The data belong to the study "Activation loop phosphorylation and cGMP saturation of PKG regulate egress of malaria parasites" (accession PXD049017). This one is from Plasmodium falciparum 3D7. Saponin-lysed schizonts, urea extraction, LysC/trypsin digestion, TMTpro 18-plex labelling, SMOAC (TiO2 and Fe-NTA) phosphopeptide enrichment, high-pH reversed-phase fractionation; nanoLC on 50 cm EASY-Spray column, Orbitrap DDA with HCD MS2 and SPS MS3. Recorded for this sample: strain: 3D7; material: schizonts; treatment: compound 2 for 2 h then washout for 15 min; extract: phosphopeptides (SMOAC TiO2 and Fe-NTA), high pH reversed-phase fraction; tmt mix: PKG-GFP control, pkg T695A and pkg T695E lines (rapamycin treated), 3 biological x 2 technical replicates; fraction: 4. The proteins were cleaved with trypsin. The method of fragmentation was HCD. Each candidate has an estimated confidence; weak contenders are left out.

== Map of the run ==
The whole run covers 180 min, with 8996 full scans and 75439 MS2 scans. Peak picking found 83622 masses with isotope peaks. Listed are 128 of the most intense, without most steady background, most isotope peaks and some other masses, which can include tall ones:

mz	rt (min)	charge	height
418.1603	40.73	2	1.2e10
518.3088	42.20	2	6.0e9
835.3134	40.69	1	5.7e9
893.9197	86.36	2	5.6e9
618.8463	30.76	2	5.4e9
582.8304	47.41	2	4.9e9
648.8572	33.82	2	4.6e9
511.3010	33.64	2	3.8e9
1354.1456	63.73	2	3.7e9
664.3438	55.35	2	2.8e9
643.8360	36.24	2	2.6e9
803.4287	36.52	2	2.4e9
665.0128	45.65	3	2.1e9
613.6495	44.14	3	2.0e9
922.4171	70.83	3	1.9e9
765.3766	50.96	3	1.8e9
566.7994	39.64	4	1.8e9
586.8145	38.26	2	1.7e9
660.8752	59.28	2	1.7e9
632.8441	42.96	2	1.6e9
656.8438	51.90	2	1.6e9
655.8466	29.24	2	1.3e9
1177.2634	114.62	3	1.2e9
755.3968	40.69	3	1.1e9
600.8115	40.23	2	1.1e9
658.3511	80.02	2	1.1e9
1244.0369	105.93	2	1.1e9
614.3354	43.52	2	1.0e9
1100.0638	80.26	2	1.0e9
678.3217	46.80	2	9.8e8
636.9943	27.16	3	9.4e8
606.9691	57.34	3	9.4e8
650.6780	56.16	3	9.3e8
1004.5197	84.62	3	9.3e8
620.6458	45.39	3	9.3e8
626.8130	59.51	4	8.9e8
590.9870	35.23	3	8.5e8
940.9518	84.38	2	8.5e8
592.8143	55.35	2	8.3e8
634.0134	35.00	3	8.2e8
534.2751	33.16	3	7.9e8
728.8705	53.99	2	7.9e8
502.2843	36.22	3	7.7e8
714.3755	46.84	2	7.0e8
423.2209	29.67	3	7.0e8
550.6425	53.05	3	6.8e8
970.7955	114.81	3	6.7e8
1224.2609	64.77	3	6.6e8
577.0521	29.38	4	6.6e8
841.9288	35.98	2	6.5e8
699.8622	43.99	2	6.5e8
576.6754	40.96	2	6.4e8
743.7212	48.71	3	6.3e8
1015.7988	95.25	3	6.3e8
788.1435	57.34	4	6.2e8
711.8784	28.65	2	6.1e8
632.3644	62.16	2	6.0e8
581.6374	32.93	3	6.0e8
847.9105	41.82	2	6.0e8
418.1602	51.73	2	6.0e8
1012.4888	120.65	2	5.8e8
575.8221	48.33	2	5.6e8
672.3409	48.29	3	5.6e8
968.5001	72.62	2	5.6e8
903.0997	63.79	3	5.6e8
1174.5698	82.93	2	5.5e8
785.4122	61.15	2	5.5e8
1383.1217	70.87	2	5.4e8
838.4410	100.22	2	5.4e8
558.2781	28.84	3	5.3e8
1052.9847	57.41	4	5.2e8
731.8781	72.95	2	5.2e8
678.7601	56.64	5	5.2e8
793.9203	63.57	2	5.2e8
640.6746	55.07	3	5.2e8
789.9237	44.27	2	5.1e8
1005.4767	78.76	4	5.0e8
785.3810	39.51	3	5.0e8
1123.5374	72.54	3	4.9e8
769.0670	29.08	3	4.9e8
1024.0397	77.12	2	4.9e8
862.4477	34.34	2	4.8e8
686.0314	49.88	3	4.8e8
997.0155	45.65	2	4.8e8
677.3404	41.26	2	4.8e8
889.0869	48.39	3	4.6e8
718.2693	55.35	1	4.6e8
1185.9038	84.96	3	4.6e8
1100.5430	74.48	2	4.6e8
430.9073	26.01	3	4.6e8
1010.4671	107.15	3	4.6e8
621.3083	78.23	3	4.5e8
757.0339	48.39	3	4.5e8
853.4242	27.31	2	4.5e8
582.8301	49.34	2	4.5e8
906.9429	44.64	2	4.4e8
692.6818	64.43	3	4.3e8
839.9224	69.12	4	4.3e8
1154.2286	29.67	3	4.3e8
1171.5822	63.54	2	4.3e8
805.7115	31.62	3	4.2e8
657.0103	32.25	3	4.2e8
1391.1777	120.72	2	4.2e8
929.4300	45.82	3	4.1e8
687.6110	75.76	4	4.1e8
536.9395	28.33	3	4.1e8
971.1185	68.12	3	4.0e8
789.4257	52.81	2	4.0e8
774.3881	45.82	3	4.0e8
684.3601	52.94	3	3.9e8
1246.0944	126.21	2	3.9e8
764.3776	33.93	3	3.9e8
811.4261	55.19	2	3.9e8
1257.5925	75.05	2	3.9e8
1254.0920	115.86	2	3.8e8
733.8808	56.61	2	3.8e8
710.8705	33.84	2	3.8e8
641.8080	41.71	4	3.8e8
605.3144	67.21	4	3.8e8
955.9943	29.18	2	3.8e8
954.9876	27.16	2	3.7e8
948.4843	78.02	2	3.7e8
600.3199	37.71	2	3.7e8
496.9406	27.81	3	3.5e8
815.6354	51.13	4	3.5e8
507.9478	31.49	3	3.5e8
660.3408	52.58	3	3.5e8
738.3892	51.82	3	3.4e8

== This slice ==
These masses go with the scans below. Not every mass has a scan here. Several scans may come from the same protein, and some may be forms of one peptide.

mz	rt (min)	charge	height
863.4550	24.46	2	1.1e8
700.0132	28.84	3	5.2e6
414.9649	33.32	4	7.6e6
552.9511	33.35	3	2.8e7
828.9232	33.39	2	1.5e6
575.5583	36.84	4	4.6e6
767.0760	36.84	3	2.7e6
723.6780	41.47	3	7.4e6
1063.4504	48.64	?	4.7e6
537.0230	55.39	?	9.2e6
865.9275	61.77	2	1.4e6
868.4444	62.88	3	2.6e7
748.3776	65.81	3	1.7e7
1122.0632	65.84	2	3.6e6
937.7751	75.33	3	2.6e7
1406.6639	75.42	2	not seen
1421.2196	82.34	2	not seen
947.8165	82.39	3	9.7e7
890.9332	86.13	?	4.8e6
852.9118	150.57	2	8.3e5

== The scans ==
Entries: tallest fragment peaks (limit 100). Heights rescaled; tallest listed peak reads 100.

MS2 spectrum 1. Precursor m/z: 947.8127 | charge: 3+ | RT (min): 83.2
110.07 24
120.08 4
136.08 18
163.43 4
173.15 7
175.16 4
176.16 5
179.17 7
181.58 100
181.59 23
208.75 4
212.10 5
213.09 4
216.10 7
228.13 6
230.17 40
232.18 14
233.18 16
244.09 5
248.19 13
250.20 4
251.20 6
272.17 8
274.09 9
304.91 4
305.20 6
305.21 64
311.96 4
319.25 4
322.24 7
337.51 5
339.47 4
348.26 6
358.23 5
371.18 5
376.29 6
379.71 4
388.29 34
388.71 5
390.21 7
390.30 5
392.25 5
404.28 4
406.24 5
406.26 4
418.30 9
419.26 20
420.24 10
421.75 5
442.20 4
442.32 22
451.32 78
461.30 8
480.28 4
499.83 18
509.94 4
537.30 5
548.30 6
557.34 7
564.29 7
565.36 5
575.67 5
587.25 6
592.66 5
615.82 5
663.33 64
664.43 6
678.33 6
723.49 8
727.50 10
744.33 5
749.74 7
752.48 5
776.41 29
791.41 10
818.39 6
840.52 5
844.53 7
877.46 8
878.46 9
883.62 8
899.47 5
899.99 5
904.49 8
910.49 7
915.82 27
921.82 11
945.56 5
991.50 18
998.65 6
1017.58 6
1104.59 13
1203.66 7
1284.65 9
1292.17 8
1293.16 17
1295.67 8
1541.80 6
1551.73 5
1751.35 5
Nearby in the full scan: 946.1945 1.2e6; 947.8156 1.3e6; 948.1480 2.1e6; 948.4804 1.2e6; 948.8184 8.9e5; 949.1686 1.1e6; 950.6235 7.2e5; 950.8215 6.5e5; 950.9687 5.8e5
Sequence: (+304.21)-NEDITNLVDS(+79.97)DENDK(+304.21)K(+304.21)
Conf.: confident, 99%
What each peak is:
ion	m/z
y1+	451.32
tag ion	305.21
b3+	663.33
b4+	776.41
y2++	442.32
b1+	419.26
b6+	991.50
y3++	499.83
b7+	1104.59
b5+ iso1	878.46
b5+	877.46
y2+	883.62
b8+	1203.66
b2+	548.30
y3+	998.65

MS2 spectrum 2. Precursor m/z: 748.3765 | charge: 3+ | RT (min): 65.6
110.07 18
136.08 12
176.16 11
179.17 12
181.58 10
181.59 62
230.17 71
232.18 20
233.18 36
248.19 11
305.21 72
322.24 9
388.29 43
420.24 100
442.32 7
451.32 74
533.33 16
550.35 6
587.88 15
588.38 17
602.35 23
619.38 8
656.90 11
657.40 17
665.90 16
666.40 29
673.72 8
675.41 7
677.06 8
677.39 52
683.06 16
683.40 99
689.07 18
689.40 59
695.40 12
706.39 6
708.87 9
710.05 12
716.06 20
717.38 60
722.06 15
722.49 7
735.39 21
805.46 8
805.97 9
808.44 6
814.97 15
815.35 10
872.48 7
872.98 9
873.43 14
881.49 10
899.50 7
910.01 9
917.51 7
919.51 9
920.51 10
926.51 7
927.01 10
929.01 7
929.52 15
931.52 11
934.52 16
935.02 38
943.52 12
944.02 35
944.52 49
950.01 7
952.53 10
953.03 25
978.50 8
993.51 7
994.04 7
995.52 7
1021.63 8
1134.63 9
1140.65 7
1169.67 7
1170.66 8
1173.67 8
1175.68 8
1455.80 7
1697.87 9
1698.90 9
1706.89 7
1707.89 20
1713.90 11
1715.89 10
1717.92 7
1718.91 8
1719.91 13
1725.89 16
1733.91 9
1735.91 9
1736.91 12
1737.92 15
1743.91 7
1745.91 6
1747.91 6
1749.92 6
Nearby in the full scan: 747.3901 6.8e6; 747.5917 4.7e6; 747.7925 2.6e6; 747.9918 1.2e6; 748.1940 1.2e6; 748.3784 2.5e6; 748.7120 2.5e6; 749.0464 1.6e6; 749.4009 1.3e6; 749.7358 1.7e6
Sequence: (+304.21)-DLS(+79.97)DSS(+79.97)YQK(+304.21)K(+304.21)
Conf.: likely, 70%
Competing matches: (+304.21)-DLS(+79.97)DS(+79.97)SYQK(+304.21)K(+304.21) [unlikely, 25%]
What each peak is, assuming the first:
ion	m/z
b1+	420.24
y1+	451.32
tag ion	305.21
b4-H3PO4+	717.38
b3-H3PO4+	602.35
y4++ iso1	588.38
b2+	533.33
y6-H3PO4++	665.90
y4++	587.88
imm. Y	136.08
b4+	815.35
y2++	442.32

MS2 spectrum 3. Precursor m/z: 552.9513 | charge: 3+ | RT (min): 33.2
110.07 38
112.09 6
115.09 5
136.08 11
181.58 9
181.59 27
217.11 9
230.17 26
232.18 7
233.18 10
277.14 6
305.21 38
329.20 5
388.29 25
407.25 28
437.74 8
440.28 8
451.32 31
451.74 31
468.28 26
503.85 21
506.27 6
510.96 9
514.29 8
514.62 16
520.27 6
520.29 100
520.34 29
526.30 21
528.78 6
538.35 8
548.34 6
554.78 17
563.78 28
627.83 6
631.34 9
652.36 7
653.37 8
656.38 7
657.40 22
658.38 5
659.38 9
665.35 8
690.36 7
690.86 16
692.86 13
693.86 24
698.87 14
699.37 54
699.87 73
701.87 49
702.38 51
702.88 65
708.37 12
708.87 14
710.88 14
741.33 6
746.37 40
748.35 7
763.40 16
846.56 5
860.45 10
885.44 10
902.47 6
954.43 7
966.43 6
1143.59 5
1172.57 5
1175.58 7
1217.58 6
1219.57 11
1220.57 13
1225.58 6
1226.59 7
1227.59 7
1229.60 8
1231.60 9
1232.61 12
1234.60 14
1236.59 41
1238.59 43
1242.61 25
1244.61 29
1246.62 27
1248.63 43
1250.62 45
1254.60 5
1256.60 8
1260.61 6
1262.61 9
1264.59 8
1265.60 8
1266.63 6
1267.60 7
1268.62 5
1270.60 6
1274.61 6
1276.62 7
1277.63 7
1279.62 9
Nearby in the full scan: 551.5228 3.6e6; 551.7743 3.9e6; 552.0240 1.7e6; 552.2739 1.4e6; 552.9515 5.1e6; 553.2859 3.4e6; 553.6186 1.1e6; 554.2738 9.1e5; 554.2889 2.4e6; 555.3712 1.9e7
Sequence: (+304.21)-YYDRHS(+79.97)K(+304.21)
Conf.: confident, 99%
What each peak is:
ion	m/z
precursor-H3PO4+++	520.29
b3+	746.37
imm. H	110.07
tag ion	305.21
y1+	451.32
b4++	451.74
y2-H3PO4+	520.34
y4-H3PO4++	407.25
b1+	468.28
y3-H3PO4+	657.40
b6-H3PO4++	554.78
imm. Y	136.08
b4-NH3+	885.44
b2+	631.34
a1+	440.28
b4+	902.47
imm. R-NH3	112.09
b5++	520.27
y3-H3PO4++	329.20

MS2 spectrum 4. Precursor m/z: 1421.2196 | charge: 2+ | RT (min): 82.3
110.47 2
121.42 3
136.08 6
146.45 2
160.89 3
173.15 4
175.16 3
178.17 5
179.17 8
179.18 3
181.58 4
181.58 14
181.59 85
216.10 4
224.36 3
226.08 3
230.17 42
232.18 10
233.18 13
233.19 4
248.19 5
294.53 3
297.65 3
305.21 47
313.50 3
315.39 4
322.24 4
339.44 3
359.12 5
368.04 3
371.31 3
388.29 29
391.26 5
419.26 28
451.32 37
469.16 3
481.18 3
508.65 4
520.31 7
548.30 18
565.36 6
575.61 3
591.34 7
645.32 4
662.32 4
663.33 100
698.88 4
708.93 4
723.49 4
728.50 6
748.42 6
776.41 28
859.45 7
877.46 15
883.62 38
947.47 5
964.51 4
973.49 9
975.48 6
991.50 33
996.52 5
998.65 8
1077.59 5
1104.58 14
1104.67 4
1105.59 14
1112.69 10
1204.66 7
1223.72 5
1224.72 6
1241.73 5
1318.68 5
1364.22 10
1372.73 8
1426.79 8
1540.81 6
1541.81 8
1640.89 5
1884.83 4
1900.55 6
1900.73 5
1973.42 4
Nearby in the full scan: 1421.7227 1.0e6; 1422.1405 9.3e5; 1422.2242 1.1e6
The same neutral mass as scan 1, at another charge. Recurring here: that scan's b3+, b4+, b5+, b6+, b7+, y1+, y2+ and y3+.
Sequence: (+304.21)-NEDITNLVDS(+79.97)DENDK(+304.21)K(+304.21)
Conf.: confident, 99%
What each peak is:
ion	m/z
b3+	663.33
tag ion	305.21
y2+	883.62
y1+	451.32
b6+	991.50
b4+	776.41
b1+	419.26
b2+	548.30
b5+	877.46
b7+ iso1	1105.59
b7+	1104.58
y4+	1112.69
b6-H2O+	973.49
y8-H3PO4+ iso1	1541.81
y3+	998.65
b5-H2O+	859.45
a2+	520.31
a4+	748.42
y5-H2O+ iso1	1224.72
y8-H3PO4+	1540.81
y5+	1241.73
b9+	1318.68
y5-H2O+	1223.72
int. DEN	359.12
a1+	391.26
int. TN	216.10
b3-H2O+	645.32

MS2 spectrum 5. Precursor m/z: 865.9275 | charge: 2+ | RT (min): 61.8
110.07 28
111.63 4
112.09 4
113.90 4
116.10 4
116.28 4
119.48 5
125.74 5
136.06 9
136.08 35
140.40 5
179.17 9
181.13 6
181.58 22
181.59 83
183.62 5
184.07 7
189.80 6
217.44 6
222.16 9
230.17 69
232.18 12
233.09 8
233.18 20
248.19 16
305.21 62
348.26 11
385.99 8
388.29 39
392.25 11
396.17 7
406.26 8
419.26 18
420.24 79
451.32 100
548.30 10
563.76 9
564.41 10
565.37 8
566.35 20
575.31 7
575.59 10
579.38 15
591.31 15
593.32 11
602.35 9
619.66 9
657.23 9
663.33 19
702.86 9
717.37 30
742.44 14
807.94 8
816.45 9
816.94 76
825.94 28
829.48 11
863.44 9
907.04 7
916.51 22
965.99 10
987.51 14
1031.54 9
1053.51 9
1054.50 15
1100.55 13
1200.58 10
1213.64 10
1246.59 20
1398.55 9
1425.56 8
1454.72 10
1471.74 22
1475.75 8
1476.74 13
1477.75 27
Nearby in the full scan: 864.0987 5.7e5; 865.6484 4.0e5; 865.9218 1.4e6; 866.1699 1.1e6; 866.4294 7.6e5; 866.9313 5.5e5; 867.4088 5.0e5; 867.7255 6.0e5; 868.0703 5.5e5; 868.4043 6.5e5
Sequence: (+304.21)-DLS(+79.97)DSSYQK(+304.21)
Conf.: confident, 99%
What each peak is:
ion	m/z
y1+	451.32
b1+	420.24
precursor-H3PO4++	816.94
tag ion	305.21
imm. Y	136.08
b4-H3PO4+	717.37
y5+	916.51
b7-H3PO4+	1054.50
y2+	579.38
y3+	742.44
y7-H3PO4+	1100.55
y4+	829.48
a1+	392.25
y8-H3PO4+	1213.64
y6+	1031.54
b3-H3PO4+	602.35

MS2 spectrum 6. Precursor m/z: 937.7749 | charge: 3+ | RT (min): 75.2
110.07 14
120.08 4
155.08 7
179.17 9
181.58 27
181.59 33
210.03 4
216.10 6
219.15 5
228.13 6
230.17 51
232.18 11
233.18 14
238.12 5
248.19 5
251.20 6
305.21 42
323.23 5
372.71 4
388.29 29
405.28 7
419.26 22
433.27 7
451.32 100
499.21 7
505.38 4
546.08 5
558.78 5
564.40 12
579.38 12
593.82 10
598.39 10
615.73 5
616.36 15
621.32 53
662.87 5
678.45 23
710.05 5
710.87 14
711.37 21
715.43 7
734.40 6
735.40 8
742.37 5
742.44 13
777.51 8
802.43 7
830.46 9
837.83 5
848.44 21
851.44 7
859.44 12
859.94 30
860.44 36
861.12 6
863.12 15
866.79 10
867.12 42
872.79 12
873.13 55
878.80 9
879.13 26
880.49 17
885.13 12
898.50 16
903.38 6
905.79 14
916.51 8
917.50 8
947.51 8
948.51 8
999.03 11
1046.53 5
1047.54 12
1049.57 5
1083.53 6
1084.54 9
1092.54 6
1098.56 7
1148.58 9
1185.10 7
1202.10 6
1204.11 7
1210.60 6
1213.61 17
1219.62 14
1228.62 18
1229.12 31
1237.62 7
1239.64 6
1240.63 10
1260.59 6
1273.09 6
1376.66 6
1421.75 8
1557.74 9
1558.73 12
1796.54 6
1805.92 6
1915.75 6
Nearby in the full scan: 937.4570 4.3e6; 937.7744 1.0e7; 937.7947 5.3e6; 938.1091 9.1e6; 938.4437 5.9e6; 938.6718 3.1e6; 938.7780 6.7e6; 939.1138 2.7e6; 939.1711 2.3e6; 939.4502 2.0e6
Against scan 5, this peptide measures about 1080.46 Da heavier. Recurring here: scan 5's y1+, y2+ and y3+.
Sequence: (+304.21)-NSDINVTTRDLS(+79.97)DSS(+79.97)YQK(+304.21)
Conf.: likely, 65%
Competing matches: (+304.21)-NSDINVTTRDLS(+79.97)DS(+79.97)SYQK(+304.21) [unlikely, 30%]
What each peak is, assuming the first:
ion	m/z
y1+	451.32
b3+	621.32
tag ion	305.21
b1+	419.26
b5+	848.44
b10++ iso1	711.37
y5-H3PO4+	898.50
b10++	710.87
y3+	742.44
y2+	579.38
b13-H3PO4++	859.44
b6+ iso1	948.51
b6+	947.51
b4+	734.40

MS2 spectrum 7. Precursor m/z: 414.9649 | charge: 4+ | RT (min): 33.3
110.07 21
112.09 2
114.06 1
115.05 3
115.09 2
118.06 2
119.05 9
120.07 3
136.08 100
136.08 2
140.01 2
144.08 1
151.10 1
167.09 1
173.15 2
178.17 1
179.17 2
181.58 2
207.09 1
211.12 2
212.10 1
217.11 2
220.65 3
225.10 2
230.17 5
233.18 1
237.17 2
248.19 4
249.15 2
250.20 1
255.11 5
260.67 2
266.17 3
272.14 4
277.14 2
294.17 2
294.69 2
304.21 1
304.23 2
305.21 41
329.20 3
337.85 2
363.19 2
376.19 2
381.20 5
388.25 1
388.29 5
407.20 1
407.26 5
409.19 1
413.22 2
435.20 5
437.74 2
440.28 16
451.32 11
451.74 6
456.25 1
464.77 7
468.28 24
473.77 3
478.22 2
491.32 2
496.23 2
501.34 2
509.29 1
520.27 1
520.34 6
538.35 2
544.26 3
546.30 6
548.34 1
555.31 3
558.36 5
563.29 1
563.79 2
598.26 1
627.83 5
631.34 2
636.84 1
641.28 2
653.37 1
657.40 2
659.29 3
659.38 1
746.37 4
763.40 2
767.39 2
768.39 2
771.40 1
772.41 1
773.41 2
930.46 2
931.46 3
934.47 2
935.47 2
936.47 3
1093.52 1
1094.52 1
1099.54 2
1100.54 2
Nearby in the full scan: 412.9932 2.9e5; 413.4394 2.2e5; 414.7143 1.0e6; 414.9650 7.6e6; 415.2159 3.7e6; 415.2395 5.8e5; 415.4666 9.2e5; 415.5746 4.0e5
Same neutral mass as scan 3, in a different charge state and at about the same time. Shared peaks include scan 3's b1+, b2+, b3+, b4++, b5++ and y1+.
Sequence: (+304.21)-YYDRHS(+79.97)K(+304.21)
Conf.: confident, 99%
What each peak is:
ion	m/z
imm. Y	136.08
tag ion	305.21
b1+	468.28
imm. H	110.07
a1+	440.28
y1+	451.32
y5-H3PO4++	464.77
y6-H3PO4++	546.30
b4++	451.74
y2-H3PO4+	520.34
int. YDR	435.20
y4-H3PO4++	407.26
b3+	746.37
int. DR	272.14
int. RH-CO	266.17
y3-H3PO4++	329.20
y3-H3PO4+	657.40
int. RH	294.17
imm. R-NH3	112.09
b2+	631.34
y2-H3PO4++	260.67
int. DRH	409.19
b5++	520.27

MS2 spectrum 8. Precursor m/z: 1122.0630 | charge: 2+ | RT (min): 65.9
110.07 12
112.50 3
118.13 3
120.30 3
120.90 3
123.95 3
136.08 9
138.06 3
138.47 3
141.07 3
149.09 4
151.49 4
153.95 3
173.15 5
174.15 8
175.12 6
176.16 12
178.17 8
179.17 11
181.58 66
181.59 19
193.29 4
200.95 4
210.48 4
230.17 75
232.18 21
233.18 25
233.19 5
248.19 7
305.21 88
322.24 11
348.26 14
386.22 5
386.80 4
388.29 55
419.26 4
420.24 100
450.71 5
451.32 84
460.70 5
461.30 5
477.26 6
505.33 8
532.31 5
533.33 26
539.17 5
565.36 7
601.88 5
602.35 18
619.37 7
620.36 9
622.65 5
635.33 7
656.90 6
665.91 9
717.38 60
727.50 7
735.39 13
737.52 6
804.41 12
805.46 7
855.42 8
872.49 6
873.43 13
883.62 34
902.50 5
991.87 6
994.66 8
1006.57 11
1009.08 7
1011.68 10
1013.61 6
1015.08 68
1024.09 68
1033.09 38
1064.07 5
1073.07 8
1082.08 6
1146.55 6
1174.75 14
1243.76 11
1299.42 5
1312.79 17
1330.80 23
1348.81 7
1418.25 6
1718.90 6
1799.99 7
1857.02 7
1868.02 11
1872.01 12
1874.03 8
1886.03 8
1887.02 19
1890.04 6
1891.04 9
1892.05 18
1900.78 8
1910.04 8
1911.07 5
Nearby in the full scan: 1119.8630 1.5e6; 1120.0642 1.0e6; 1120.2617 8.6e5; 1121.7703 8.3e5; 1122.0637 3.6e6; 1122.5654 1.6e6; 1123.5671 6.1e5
Sequence: (+304.21)-DLS(+79.97)DSS(+79.97)YQK(+304.21)K(+304.21)
Conf.: possible, 50%
Competing matches: (+304.21)-DLSDS(+79.97)S(+79.97)YQK(+304.21)K(+304.21) [possible, 45%]
What each peak is, assuming the first:
ion	m/z
b1+	420.24
tag ion	305.21
y1+	451.32
b4-H3PO4+	717.38
y2+	883.62
b2+	533.33
y6-H3PO4+	1330.80
b3-H3PO4+	602.35
y4+	1174.75
b5-H3PO4+	804.41
y5-H3PO4+	1243.76
y3+	1011.68
imm. Y	136.08
y6-H3PO4++	665.91
a2+	505.33
y3-NH3+	994.66
precursor-H3PO4++	1073.07

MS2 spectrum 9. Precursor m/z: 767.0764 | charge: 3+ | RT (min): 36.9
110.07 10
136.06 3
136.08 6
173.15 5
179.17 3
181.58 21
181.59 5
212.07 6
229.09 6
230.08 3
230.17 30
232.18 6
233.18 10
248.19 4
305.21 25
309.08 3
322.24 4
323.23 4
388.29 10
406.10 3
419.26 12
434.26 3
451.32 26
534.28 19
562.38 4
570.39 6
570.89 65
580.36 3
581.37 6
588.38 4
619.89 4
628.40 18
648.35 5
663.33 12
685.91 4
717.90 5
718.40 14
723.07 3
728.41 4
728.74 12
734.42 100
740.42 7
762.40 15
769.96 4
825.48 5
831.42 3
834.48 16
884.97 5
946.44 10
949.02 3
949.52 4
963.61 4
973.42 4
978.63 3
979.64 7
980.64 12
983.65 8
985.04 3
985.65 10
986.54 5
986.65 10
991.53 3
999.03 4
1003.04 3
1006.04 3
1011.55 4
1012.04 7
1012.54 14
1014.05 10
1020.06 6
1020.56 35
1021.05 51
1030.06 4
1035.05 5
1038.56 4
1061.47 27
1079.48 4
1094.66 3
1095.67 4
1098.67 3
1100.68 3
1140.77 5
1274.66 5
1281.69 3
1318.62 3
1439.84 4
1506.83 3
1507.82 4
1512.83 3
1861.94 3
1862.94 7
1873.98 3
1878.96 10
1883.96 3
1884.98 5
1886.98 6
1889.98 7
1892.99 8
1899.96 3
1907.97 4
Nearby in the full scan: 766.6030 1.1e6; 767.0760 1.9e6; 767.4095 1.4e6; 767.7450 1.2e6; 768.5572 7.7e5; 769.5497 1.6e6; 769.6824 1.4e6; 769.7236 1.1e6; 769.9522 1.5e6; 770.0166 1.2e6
Sequence: (+304.21)-NDEVS(+79.97)DDTRK(+304.21)K(+304.21)
Conf.: confident, 99%
What each peak is:
ion	m/z
precursor-H3PO4+++	734.42
y4++	570.89
b7-H3PO4+	1061.47
y1+	451.32
tag ion	305.21
b2+	534.28
y5++	628.40
y9-H3PO4++	834.48
b4+	762.40
b3+	663.33
b1+	419.26
b6-H3PO4+	946.44
y10-H2O+	1862.94
y4+	1140.77
y7-H3PO4+	1439.84
y4-NH3++	562.38
y8-H3PO4++	769.96
y6++	685.91
y5-NH3++	619.89
b9-H3PO4+	1318.62
b5-H3PO4+	831.42

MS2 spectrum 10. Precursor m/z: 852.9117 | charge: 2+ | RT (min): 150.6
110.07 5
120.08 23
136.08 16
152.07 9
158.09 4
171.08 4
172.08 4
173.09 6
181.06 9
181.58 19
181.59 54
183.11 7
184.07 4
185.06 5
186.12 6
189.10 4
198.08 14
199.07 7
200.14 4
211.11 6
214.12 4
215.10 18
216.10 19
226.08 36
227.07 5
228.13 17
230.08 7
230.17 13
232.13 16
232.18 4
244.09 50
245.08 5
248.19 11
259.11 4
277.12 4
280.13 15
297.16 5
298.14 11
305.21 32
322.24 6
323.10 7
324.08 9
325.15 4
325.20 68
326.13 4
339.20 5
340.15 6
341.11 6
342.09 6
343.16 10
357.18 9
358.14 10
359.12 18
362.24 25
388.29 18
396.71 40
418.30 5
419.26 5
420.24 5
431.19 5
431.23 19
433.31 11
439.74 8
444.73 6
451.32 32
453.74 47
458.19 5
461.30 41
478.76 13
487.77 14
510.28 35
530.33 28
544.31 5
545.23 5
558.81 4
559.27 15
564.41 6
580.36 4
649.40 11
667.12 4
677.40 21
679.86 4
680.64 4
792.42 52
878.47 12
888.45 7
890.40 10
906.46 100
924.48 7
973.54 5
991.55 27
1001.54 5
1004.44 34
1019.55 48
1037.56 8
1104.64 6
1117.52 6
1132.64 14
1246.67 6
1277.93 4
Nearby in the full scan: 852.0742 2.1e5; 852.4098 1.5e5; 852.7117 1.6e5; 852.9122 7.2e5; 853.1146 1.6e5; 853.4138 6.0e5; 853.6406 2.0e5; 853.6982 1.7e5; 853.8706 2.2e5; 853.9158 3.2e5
Sequence: (+304.21)-GVS(+79.97)FDNLLNENV
Conf.: confident, 99%
What each peak is:
ion	m/z
b6-H3PO4+	906.46
b5-H3PO4+	792.42
b7-H3PO4+	1019.55
b2+	461.30
b6+	1004.44
tag ion	305.21
b3-H3PO4+	530.33
b1+	362.24
imm. F	120.08
b4-H3PO4+	677.40
y2-NH3+	215.10
y2+	232.13
b8-H3PO4+	1132.64
a2+	433.31
y3-H2O+	343.16
b5+	890.40
int. NEN	358.14
int. LNE	357.18
b7+	1117.52
b9-H3PO4+	1246.67
y4-NH3+	458.19
y2-H2O+	214.12

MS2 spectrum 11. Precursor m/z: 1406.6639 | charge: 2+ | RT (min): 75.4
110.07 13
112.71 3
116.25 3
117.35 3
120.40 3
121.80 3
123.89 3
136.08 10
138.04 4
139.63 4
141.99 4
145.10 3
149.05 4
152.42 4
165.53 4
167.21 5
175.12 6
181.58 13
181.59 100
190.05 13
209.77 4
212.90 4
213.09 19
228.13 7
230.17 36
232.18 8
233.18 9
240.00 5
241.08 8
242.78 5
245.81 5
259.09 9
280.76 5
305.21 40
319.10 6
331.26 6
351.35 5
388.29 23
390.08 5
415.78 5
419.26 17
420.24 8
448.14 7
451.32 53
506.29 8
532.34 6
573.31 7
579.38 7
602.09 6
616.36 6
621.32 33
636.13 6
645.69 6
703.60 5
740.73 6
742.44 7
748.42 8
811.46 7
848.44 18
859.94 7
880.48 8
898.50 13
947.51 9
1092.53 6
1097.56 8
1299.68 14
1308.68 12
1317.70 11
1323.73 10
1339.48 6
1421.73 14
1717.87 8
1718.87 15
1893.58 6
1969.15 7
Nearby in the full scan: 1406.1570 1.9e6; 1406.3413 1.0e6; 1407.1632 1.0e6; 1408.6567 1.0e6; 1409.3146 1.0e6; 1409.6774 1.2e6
Sequence: (+304.21)-NSDINVTTRDLS(+79.97)DSS(+79.97)YQK(+304.21) picked at isotope +1
Conf.: unlikely, 35%
Competing matches: (+304.21)-NSDINVT(+79.97)TRDLSDSS(+79.97)YQK(+304.21) picked at isotope +1 [unlikely, 25%]; (+304.21)-NSDINVTT(+79.97)RDLSDSS(+79.97)YQK(+304.21) picked at isotope +1 [unlikely, 15%]; something else [unlikely, 25%]
What each peak is, assuming the first:
ion	m/z
y1+	451.32
tag ion	305.21
b3+	621.32
b5+	848.44
b1+	419.26
b13-H3PO4+ iso1	1718.87
y5-H3PO4+	898.50
imm. Y	136.08
b6+	947.51
b2+	506.29
b13-H3PO4+	1717.87
y4-H3PO4+	811.46
y3+	742.44
y2+	579.38

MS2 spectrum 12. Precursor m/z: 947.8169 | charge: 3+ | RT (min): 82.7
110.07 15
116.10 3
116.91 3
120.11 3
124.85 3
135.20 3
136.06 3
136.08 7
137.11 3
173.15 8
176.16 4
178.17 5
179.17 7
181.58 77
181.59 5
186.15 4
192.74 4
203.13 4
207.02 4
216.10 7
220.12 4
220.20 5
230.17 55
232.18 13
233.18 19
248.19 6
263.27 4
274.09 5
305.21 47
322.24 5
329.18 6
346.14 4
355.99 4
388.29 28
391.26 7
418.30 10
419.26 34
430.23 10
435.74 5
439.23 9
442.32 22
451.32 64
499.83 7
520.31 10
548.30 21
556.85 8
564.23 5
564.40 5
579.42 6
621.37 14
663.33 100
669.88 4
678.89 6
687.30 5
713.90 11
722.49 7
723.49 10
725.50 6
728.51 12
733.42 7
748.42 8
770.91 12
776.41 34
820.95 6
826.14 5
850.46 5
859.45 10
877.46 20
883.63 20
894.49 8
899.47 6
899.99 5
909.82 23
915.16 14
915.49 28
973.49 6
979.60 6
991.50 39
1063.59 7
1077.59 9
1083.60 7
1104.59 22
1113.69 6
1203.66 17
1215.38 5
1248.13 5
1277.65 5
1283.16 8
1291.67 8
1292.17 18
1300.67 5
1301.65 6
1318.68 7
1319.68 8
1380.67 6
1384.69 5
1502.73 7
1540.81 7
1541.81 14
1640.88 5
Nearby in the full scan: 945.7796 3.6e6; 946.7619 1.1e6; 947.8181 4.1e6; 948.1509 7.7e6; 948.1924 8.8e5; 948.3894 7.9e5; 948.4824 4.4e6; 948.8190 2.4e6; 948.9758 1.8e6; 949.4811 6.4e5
Same neutral mass as scan 4, in a different charge state and at about the same time. Recurring here: that scan's b3+, b4+, b5+, b6+, b7+, b9+, y1+ and y2+.
Sequence: (+304.21)-NEDITNLVDS(+79.97)DENDK(+304.21)K(+304.21)
Conf.: confident, 99%
What each peak is:
ion	m/z
b3+	663.33
y1+	451.32
tag ion	305.21
b6+	991.50
b4+	776.41
b1+	419.26
precursor-H3PO4+++ iso1	915.49
y2++	442.32
b7+	1104.59
b2+	548.30
y2+	883.63
b5+	877.46
b8+	1203.66
y5++	621.37
precursor-H3PO4+++	915.16
y8-H3PO4+ iso1	1541.81
y8-H3PO4++	770.91
a2+	520.31
b5-H2O+	859.45
y4++	556.85
b9+ iso1	1319.68
a4+	748.42
y8-H3PO4+	1540.81
y3++	499.83
a1+	391.26
int. TN	216.10
b9+	1318.68
b11-H3PO4+	1502.73
b6-H2O+	973.49
b9-NH3+	1301.65
y6++	678.89
int. ITN	329.18
b9-H2O+	1300.67
y6-H2O++	669.88

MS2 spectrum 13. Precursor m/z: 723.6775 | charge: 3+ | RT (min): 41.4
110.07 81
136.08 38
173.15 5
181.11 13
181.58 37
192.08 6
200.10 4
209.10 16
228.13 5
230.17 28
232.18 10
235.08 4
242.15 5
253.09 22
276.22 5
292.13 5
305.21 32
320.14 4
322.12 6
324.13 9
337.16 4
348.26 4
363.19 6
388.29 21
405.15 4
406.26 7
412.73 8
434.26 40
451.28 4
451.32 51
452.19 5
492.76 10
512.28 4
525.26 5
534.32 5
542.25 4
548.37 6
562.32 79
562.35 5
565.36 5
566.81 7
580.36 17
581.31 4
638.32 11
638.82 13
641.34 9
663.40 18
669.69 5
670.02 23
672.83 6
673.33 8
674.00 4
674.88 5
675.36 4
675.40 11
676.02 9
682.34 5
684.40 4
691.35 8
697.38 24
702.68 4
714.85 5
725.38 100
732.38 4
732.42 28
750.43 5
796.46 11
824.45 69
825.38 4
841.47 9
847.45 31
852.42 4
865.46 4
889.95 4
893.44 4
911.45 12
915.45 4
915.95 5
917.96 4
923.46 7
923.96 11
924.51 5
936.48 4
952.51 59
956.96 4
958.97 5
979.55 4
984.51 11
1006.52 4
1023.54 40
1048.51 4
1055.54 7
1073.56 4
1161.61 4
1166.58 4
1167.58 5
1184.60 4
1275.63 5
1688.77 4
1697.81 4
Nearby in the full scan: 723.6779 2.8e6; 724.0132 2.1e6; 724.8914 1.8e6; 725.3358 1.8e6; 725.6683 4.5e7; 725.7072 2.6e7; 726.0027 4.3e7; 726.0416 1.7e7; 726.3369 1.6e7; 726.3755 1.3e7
Sequence: (+304.21)-EQYVQAHDS(+79.97)M(+15.99)EK(+304.21)
Conf.: confident, 99%
What each peak is:
ion	m/z
b3+	725.38
imm. H	110.07
b2+	562.32
b4+	824.45
b5+	952.51
y1+	451.32
b6+	1023.54
b1+	434.26
imm. Y	136.08
tag ion	305.21
a3+	697.38
int. HD	253.09
y3-CH4SO+	663.40
y2+	580.36
int. AH	209.10
b8++ iso1	638.82
int. AH-CO	181.11
y5-H3PO4+	911.45
b8++	638.32
a4+	796.46
int. AHD	324.13
b9-H3PO4++ iso1	673.33
a1+	406.26
b9-H3PO4++	672.83
int. QY	292.13
y2-H2O+	562.35
int. VQ	228.13
int. QAHD	452.19
a5+	924.51
a2+	534.32
b8+	1275.63
y6-H3PO4+	1048.51
b6-NH3+	1006.52
int. QA	200.10
int. QAH	337.16

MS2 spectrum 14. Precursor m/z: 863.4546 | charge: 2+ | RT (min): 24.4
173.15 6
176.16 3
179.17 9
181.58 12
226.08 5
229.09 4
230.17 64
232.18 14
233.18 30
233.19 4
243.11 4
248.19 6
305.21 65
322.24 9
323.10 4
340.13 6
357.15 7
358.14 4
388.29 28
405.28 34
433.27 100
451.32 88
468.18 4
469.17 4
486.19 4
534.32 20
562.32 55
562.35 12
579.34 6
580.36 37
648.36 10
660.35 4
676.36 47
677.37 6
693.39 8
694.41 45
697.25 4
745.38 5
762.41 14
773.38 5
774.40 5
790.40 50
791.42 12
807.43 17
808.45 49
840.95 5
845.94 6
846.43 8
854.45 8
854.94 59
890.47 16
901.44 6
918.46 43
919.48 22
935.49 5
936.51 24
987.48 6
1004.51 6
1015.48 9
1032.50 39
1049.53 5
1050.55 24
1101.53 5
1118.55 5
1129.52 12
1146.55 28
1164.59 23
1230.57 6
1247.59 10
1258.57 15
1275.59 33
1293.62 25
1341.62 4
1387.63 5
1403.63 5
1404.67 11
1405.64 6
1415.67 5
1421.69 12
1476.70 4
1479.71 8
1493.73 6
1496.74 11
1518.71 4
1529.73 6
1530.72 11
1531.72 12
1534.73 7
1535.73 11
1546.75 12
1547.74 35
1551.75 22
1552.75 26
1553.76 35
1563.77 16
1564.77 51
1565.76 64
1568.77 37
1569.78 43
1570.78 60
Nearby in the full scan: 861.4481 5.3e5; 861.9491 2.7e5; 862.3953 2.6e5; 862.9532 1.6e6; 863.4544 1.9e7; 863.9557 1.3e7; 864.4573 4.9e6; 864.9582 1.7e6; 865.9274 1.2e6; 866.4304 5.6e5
Sequence: (+304.21)-QENNQNNEK(+304.21)
Conf.: confident, 99%
What each peak is:
ion	m/z
b1+	433.27
y1+	451.32
tag ion	305.21
precursor-NH3++	854.94
b2+	562.32
b4+	790.40
y4+	808.45
b3+	676.36
y3+	694.41
b5+	918.46
b6+	1032.50
y2+	580.36
a1+	405.28
b8+	1275.59
b7+	1146.55
y6+	1050.55
y5+	936.51
y7+	1164.59
y5-NH3+	919.48
a2+	534.32
a5+	890.47
b8-NH3+	1258.57
a4+	762.41
y4-NH3+	791.42
b7-NH3+	1129.52
y2-H2O+	562.35
a3+	648.36
a8+	1247.59
b6-NH3+	1015.48
precursor-H2O++	854.45
int. NNQ	357.15
y3-NH3+	677.37
b5-NH3+	901.44
int. ENN-H2O	340.13
a6+	1004.51
a7+	1118.55
b4-NH3+	773.38
int. ENN	358.14
int. ENNQ	486.19
int. NN	229.09
int. NQ	243.11

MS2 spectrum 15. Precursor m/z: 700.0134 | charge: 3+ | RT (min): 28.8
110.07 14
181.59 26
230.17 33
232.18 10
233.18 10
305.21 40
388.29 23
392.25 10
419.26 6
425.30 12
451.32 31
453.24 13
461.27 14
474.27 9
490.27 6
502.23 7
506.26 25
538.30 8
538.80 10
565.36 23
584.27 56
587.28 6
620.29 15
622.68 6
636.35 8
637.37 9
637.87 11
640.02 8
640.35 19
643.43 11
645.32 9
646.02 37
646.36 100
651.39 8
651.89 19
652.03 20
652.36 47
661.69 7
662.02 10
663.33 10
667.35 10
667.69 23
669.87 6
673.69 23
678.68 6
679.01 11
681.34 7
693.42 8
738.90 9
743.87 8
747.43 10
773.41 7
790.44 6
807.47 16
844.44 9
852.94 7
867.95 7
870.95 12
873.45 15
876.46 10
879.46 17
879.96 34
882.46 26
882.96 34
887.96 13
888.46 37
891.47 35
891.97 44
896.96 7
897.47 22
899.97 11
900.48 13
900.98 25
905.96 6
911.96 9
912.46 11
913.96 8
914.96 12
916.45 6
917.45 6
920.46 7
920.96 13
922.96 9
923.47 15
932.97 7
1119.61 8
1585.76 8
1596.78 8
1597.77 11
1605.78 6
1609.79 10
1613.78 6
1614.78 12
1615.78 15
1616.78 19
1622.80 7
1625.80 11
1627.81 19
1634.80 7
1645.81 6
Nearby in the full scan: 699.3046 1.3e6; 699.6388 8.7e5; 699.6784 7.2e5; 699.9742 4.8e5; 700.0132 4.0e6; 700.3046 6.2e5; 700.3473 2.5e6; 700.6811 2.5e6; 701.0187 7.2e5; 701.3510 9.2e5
Sequence: (+304.21)-SS(+79.97)SDRNM(+15.99)INQNK(+304.21)
Conf.: likely, 65%
Competing matches: (+304.21)-SSS(+79.97)DRNM(+15.99)INQNK(+304.21) [unlikely, 20%]
What each peak is, assuming the first:
ion	m/z
tag ion	305.21
y1+	451.32
y2+	565.36
precursor-H3PO4+++ iso1	667.69
y4+	807.47
b2-H3PO4+	461.27
precursor-CH4SO+++ iso1	679.01
b4-H3PO4+	663.33
precursor-H3PO4+++	667.35
b1+	392.25
y3+	693.42
precursor-CH4SO+++	678.68
y4-NH3+	790.44

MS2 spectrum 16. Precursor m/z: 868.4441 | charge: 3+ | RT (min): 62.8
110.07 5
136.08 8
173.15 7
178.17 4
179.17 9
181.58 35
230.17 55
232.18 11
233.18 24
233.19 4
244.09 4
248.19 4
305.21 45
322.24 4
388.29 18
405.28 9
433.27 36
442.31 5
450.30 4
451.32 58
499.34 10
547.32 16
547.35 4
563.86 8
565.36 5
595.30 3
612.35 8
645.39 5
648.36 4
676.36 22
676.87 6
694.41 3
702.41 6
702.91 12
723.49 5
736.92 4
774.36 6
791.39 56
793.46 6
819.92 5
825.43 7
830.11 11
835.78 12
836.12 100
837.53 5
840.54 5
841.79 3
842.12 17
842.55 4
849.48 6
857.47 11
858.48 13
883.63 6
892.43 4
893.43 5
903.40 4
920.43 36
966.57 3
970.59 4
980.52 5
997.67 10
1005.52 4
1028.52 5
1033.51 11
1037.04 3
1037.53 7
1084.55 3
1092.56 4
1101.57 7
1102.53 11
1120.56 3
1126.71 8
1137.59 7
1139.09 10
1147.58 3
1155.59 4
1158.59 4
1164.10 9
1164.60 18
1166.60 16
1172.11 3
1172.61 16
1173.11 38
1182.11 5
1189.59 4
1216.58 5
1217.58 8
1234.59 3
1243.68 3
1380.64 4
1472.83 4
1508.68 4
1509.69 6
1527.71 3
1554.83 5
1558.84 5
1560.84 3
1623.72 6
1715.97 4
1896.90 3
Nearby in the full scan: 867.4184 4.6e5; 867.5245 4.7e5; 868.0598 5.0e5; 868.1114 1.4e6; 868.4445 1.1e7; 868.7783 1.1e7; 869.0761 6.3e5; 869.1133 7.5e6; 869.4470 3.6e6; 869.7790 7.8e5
Sequence: (+304.21)-Y(+79.97)IFT(+79.97)PNNYK(+304.21)NEK(+304.21)
Conf.: likely, 80%
Competing matches: something else [unlikely, 20%]
What each peak is:
ion	m/z
y1+	451.32
tag ion	305.21
precursor-H3PO4+++	835.78
b6-H3PO4+	1102.53
y4++	563.86
imm. Y	136.08
y4+	1126.71
y9-H3PO4++	849.48
y6++	702.41
y5++	645.39
b7-H3PO4+	1216.58
y3+	694.41

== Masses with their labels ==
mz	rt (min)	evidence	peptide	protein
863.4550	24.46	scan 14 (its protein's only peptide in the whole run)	(+304.21)-QENNQNNEK(+304.21)	Merozoite TRAP-like protein (Q8IJB7) (rests on one peptide)
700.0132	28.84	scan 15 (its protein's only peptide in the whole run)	(+304.21)-SS(+79.97)SDRNM(+15.99)INQNK(+304.21) (site uncertain)	AMMECR1 domain-containing protein (C0H5F2) (rests on one peptide)
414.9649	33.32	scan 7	(+304.21)-YYDRHS(+79.97)K(+304.21)	RNA helicase (Q8IJA4)
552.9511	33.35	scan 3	(+304.21)-YYDRHS(+79.97)K(+304.21)	RNA helicase (Q8IJA4)
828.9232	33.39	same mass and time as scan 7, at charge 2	(+304.21)-YYDRHS(+79.97)K(+304.21)	RNA helicase (Q8IJA4)
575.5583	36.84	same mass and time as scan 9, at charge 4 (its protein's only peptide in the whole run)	(+304.21)-NDEVS(+79.97)DDTRK(+304.21)K(+304.21)	Apical exonemal protein (Q8IHZ3) (rests on one peptide)
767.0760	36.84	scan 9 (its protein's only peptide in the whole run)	(+304.21)-NDEVS(+79.97)DDTRK(+304.21)K(+304.21)	Apical exonemal protein (Q8IHZ3) (rests on one peptide)
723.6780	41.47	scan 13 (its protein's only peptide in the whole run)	(+304.21)-EQYVQAHDS(+79.97)M(+15.99)EK(+304.21)	Mediator of RNA polymerase II transcription subunit 11, putative (C0H4C7) (rests on one peptide)
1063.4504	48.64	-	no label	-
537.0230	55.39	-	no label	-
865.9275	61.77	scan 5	(+304.21)-DLS(+79.97)DSSYQK(+304.21)	RNA helicase (Q8IJA4)
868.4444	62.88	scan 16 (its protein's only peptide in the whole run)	(+304.21)-Y(+79.97)IFT(+79.97)PNNYK(+304.21)NEK(+304.21) (uncertain)	Uncharacterized protein (C6KSY7), if the peptide is right (rests on one peptide)
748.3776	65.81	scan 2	(+304.21)-DLS(+79.97)DSS(+79.97)YQK(+304.21)K(+304.21) (site uncertain)	RNA helicase (Q8IJA4)
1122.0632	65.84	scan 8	(+304.21)-DLS(+79.97)DSS(+79.97)YQK(+304.21)K(+304.21) (site uncertain)	RNA helicase (Q8IJA4)
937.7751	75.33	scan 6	(+304.21)-NSDINVTTRDLS(+79.97)DSS(+79.97)YQK(+304.21) (site uncertain)	RNA helicase (Q8IJA4)
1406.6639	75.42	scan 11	(+304.21)-NSDINVTTRDLS(+79.97)DSS(+79.97)YQK(+304.21) picked at isotope +1 (only a guess)	RNA helicase (Q8IJA4), if the peptide is right
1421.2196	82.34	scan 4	(+304.21)-NEDITNLVDS(+79.97)DENDK(+304.21)K(+304.21)	RNA helicase (Q8IJA4)
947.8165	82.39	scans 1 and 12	(+304.21)-NEDITNLVDS(+79.97)DENDK(+304.21)K(+304.21)	RNA helicase (Q8IJA4)
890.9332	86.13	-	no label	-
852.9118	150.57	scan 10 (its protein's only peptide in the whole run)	(+304.21)-GVS(+79.97)FDNLLNENV	ER lumen protein retaining receptor 1, putative (Q8IE22) (rests on one peptide)

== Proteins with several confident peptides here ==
- Scans 1, 2, 3, 4, 5, 6, 7, 8 and 12: 5 peptides of RNA helicase (PF3D7_1030100, Q8IJA4). These scans cover residues 124-139, 162-180 and 222-228 of its 1290 residues. Scan 11 may belong here too.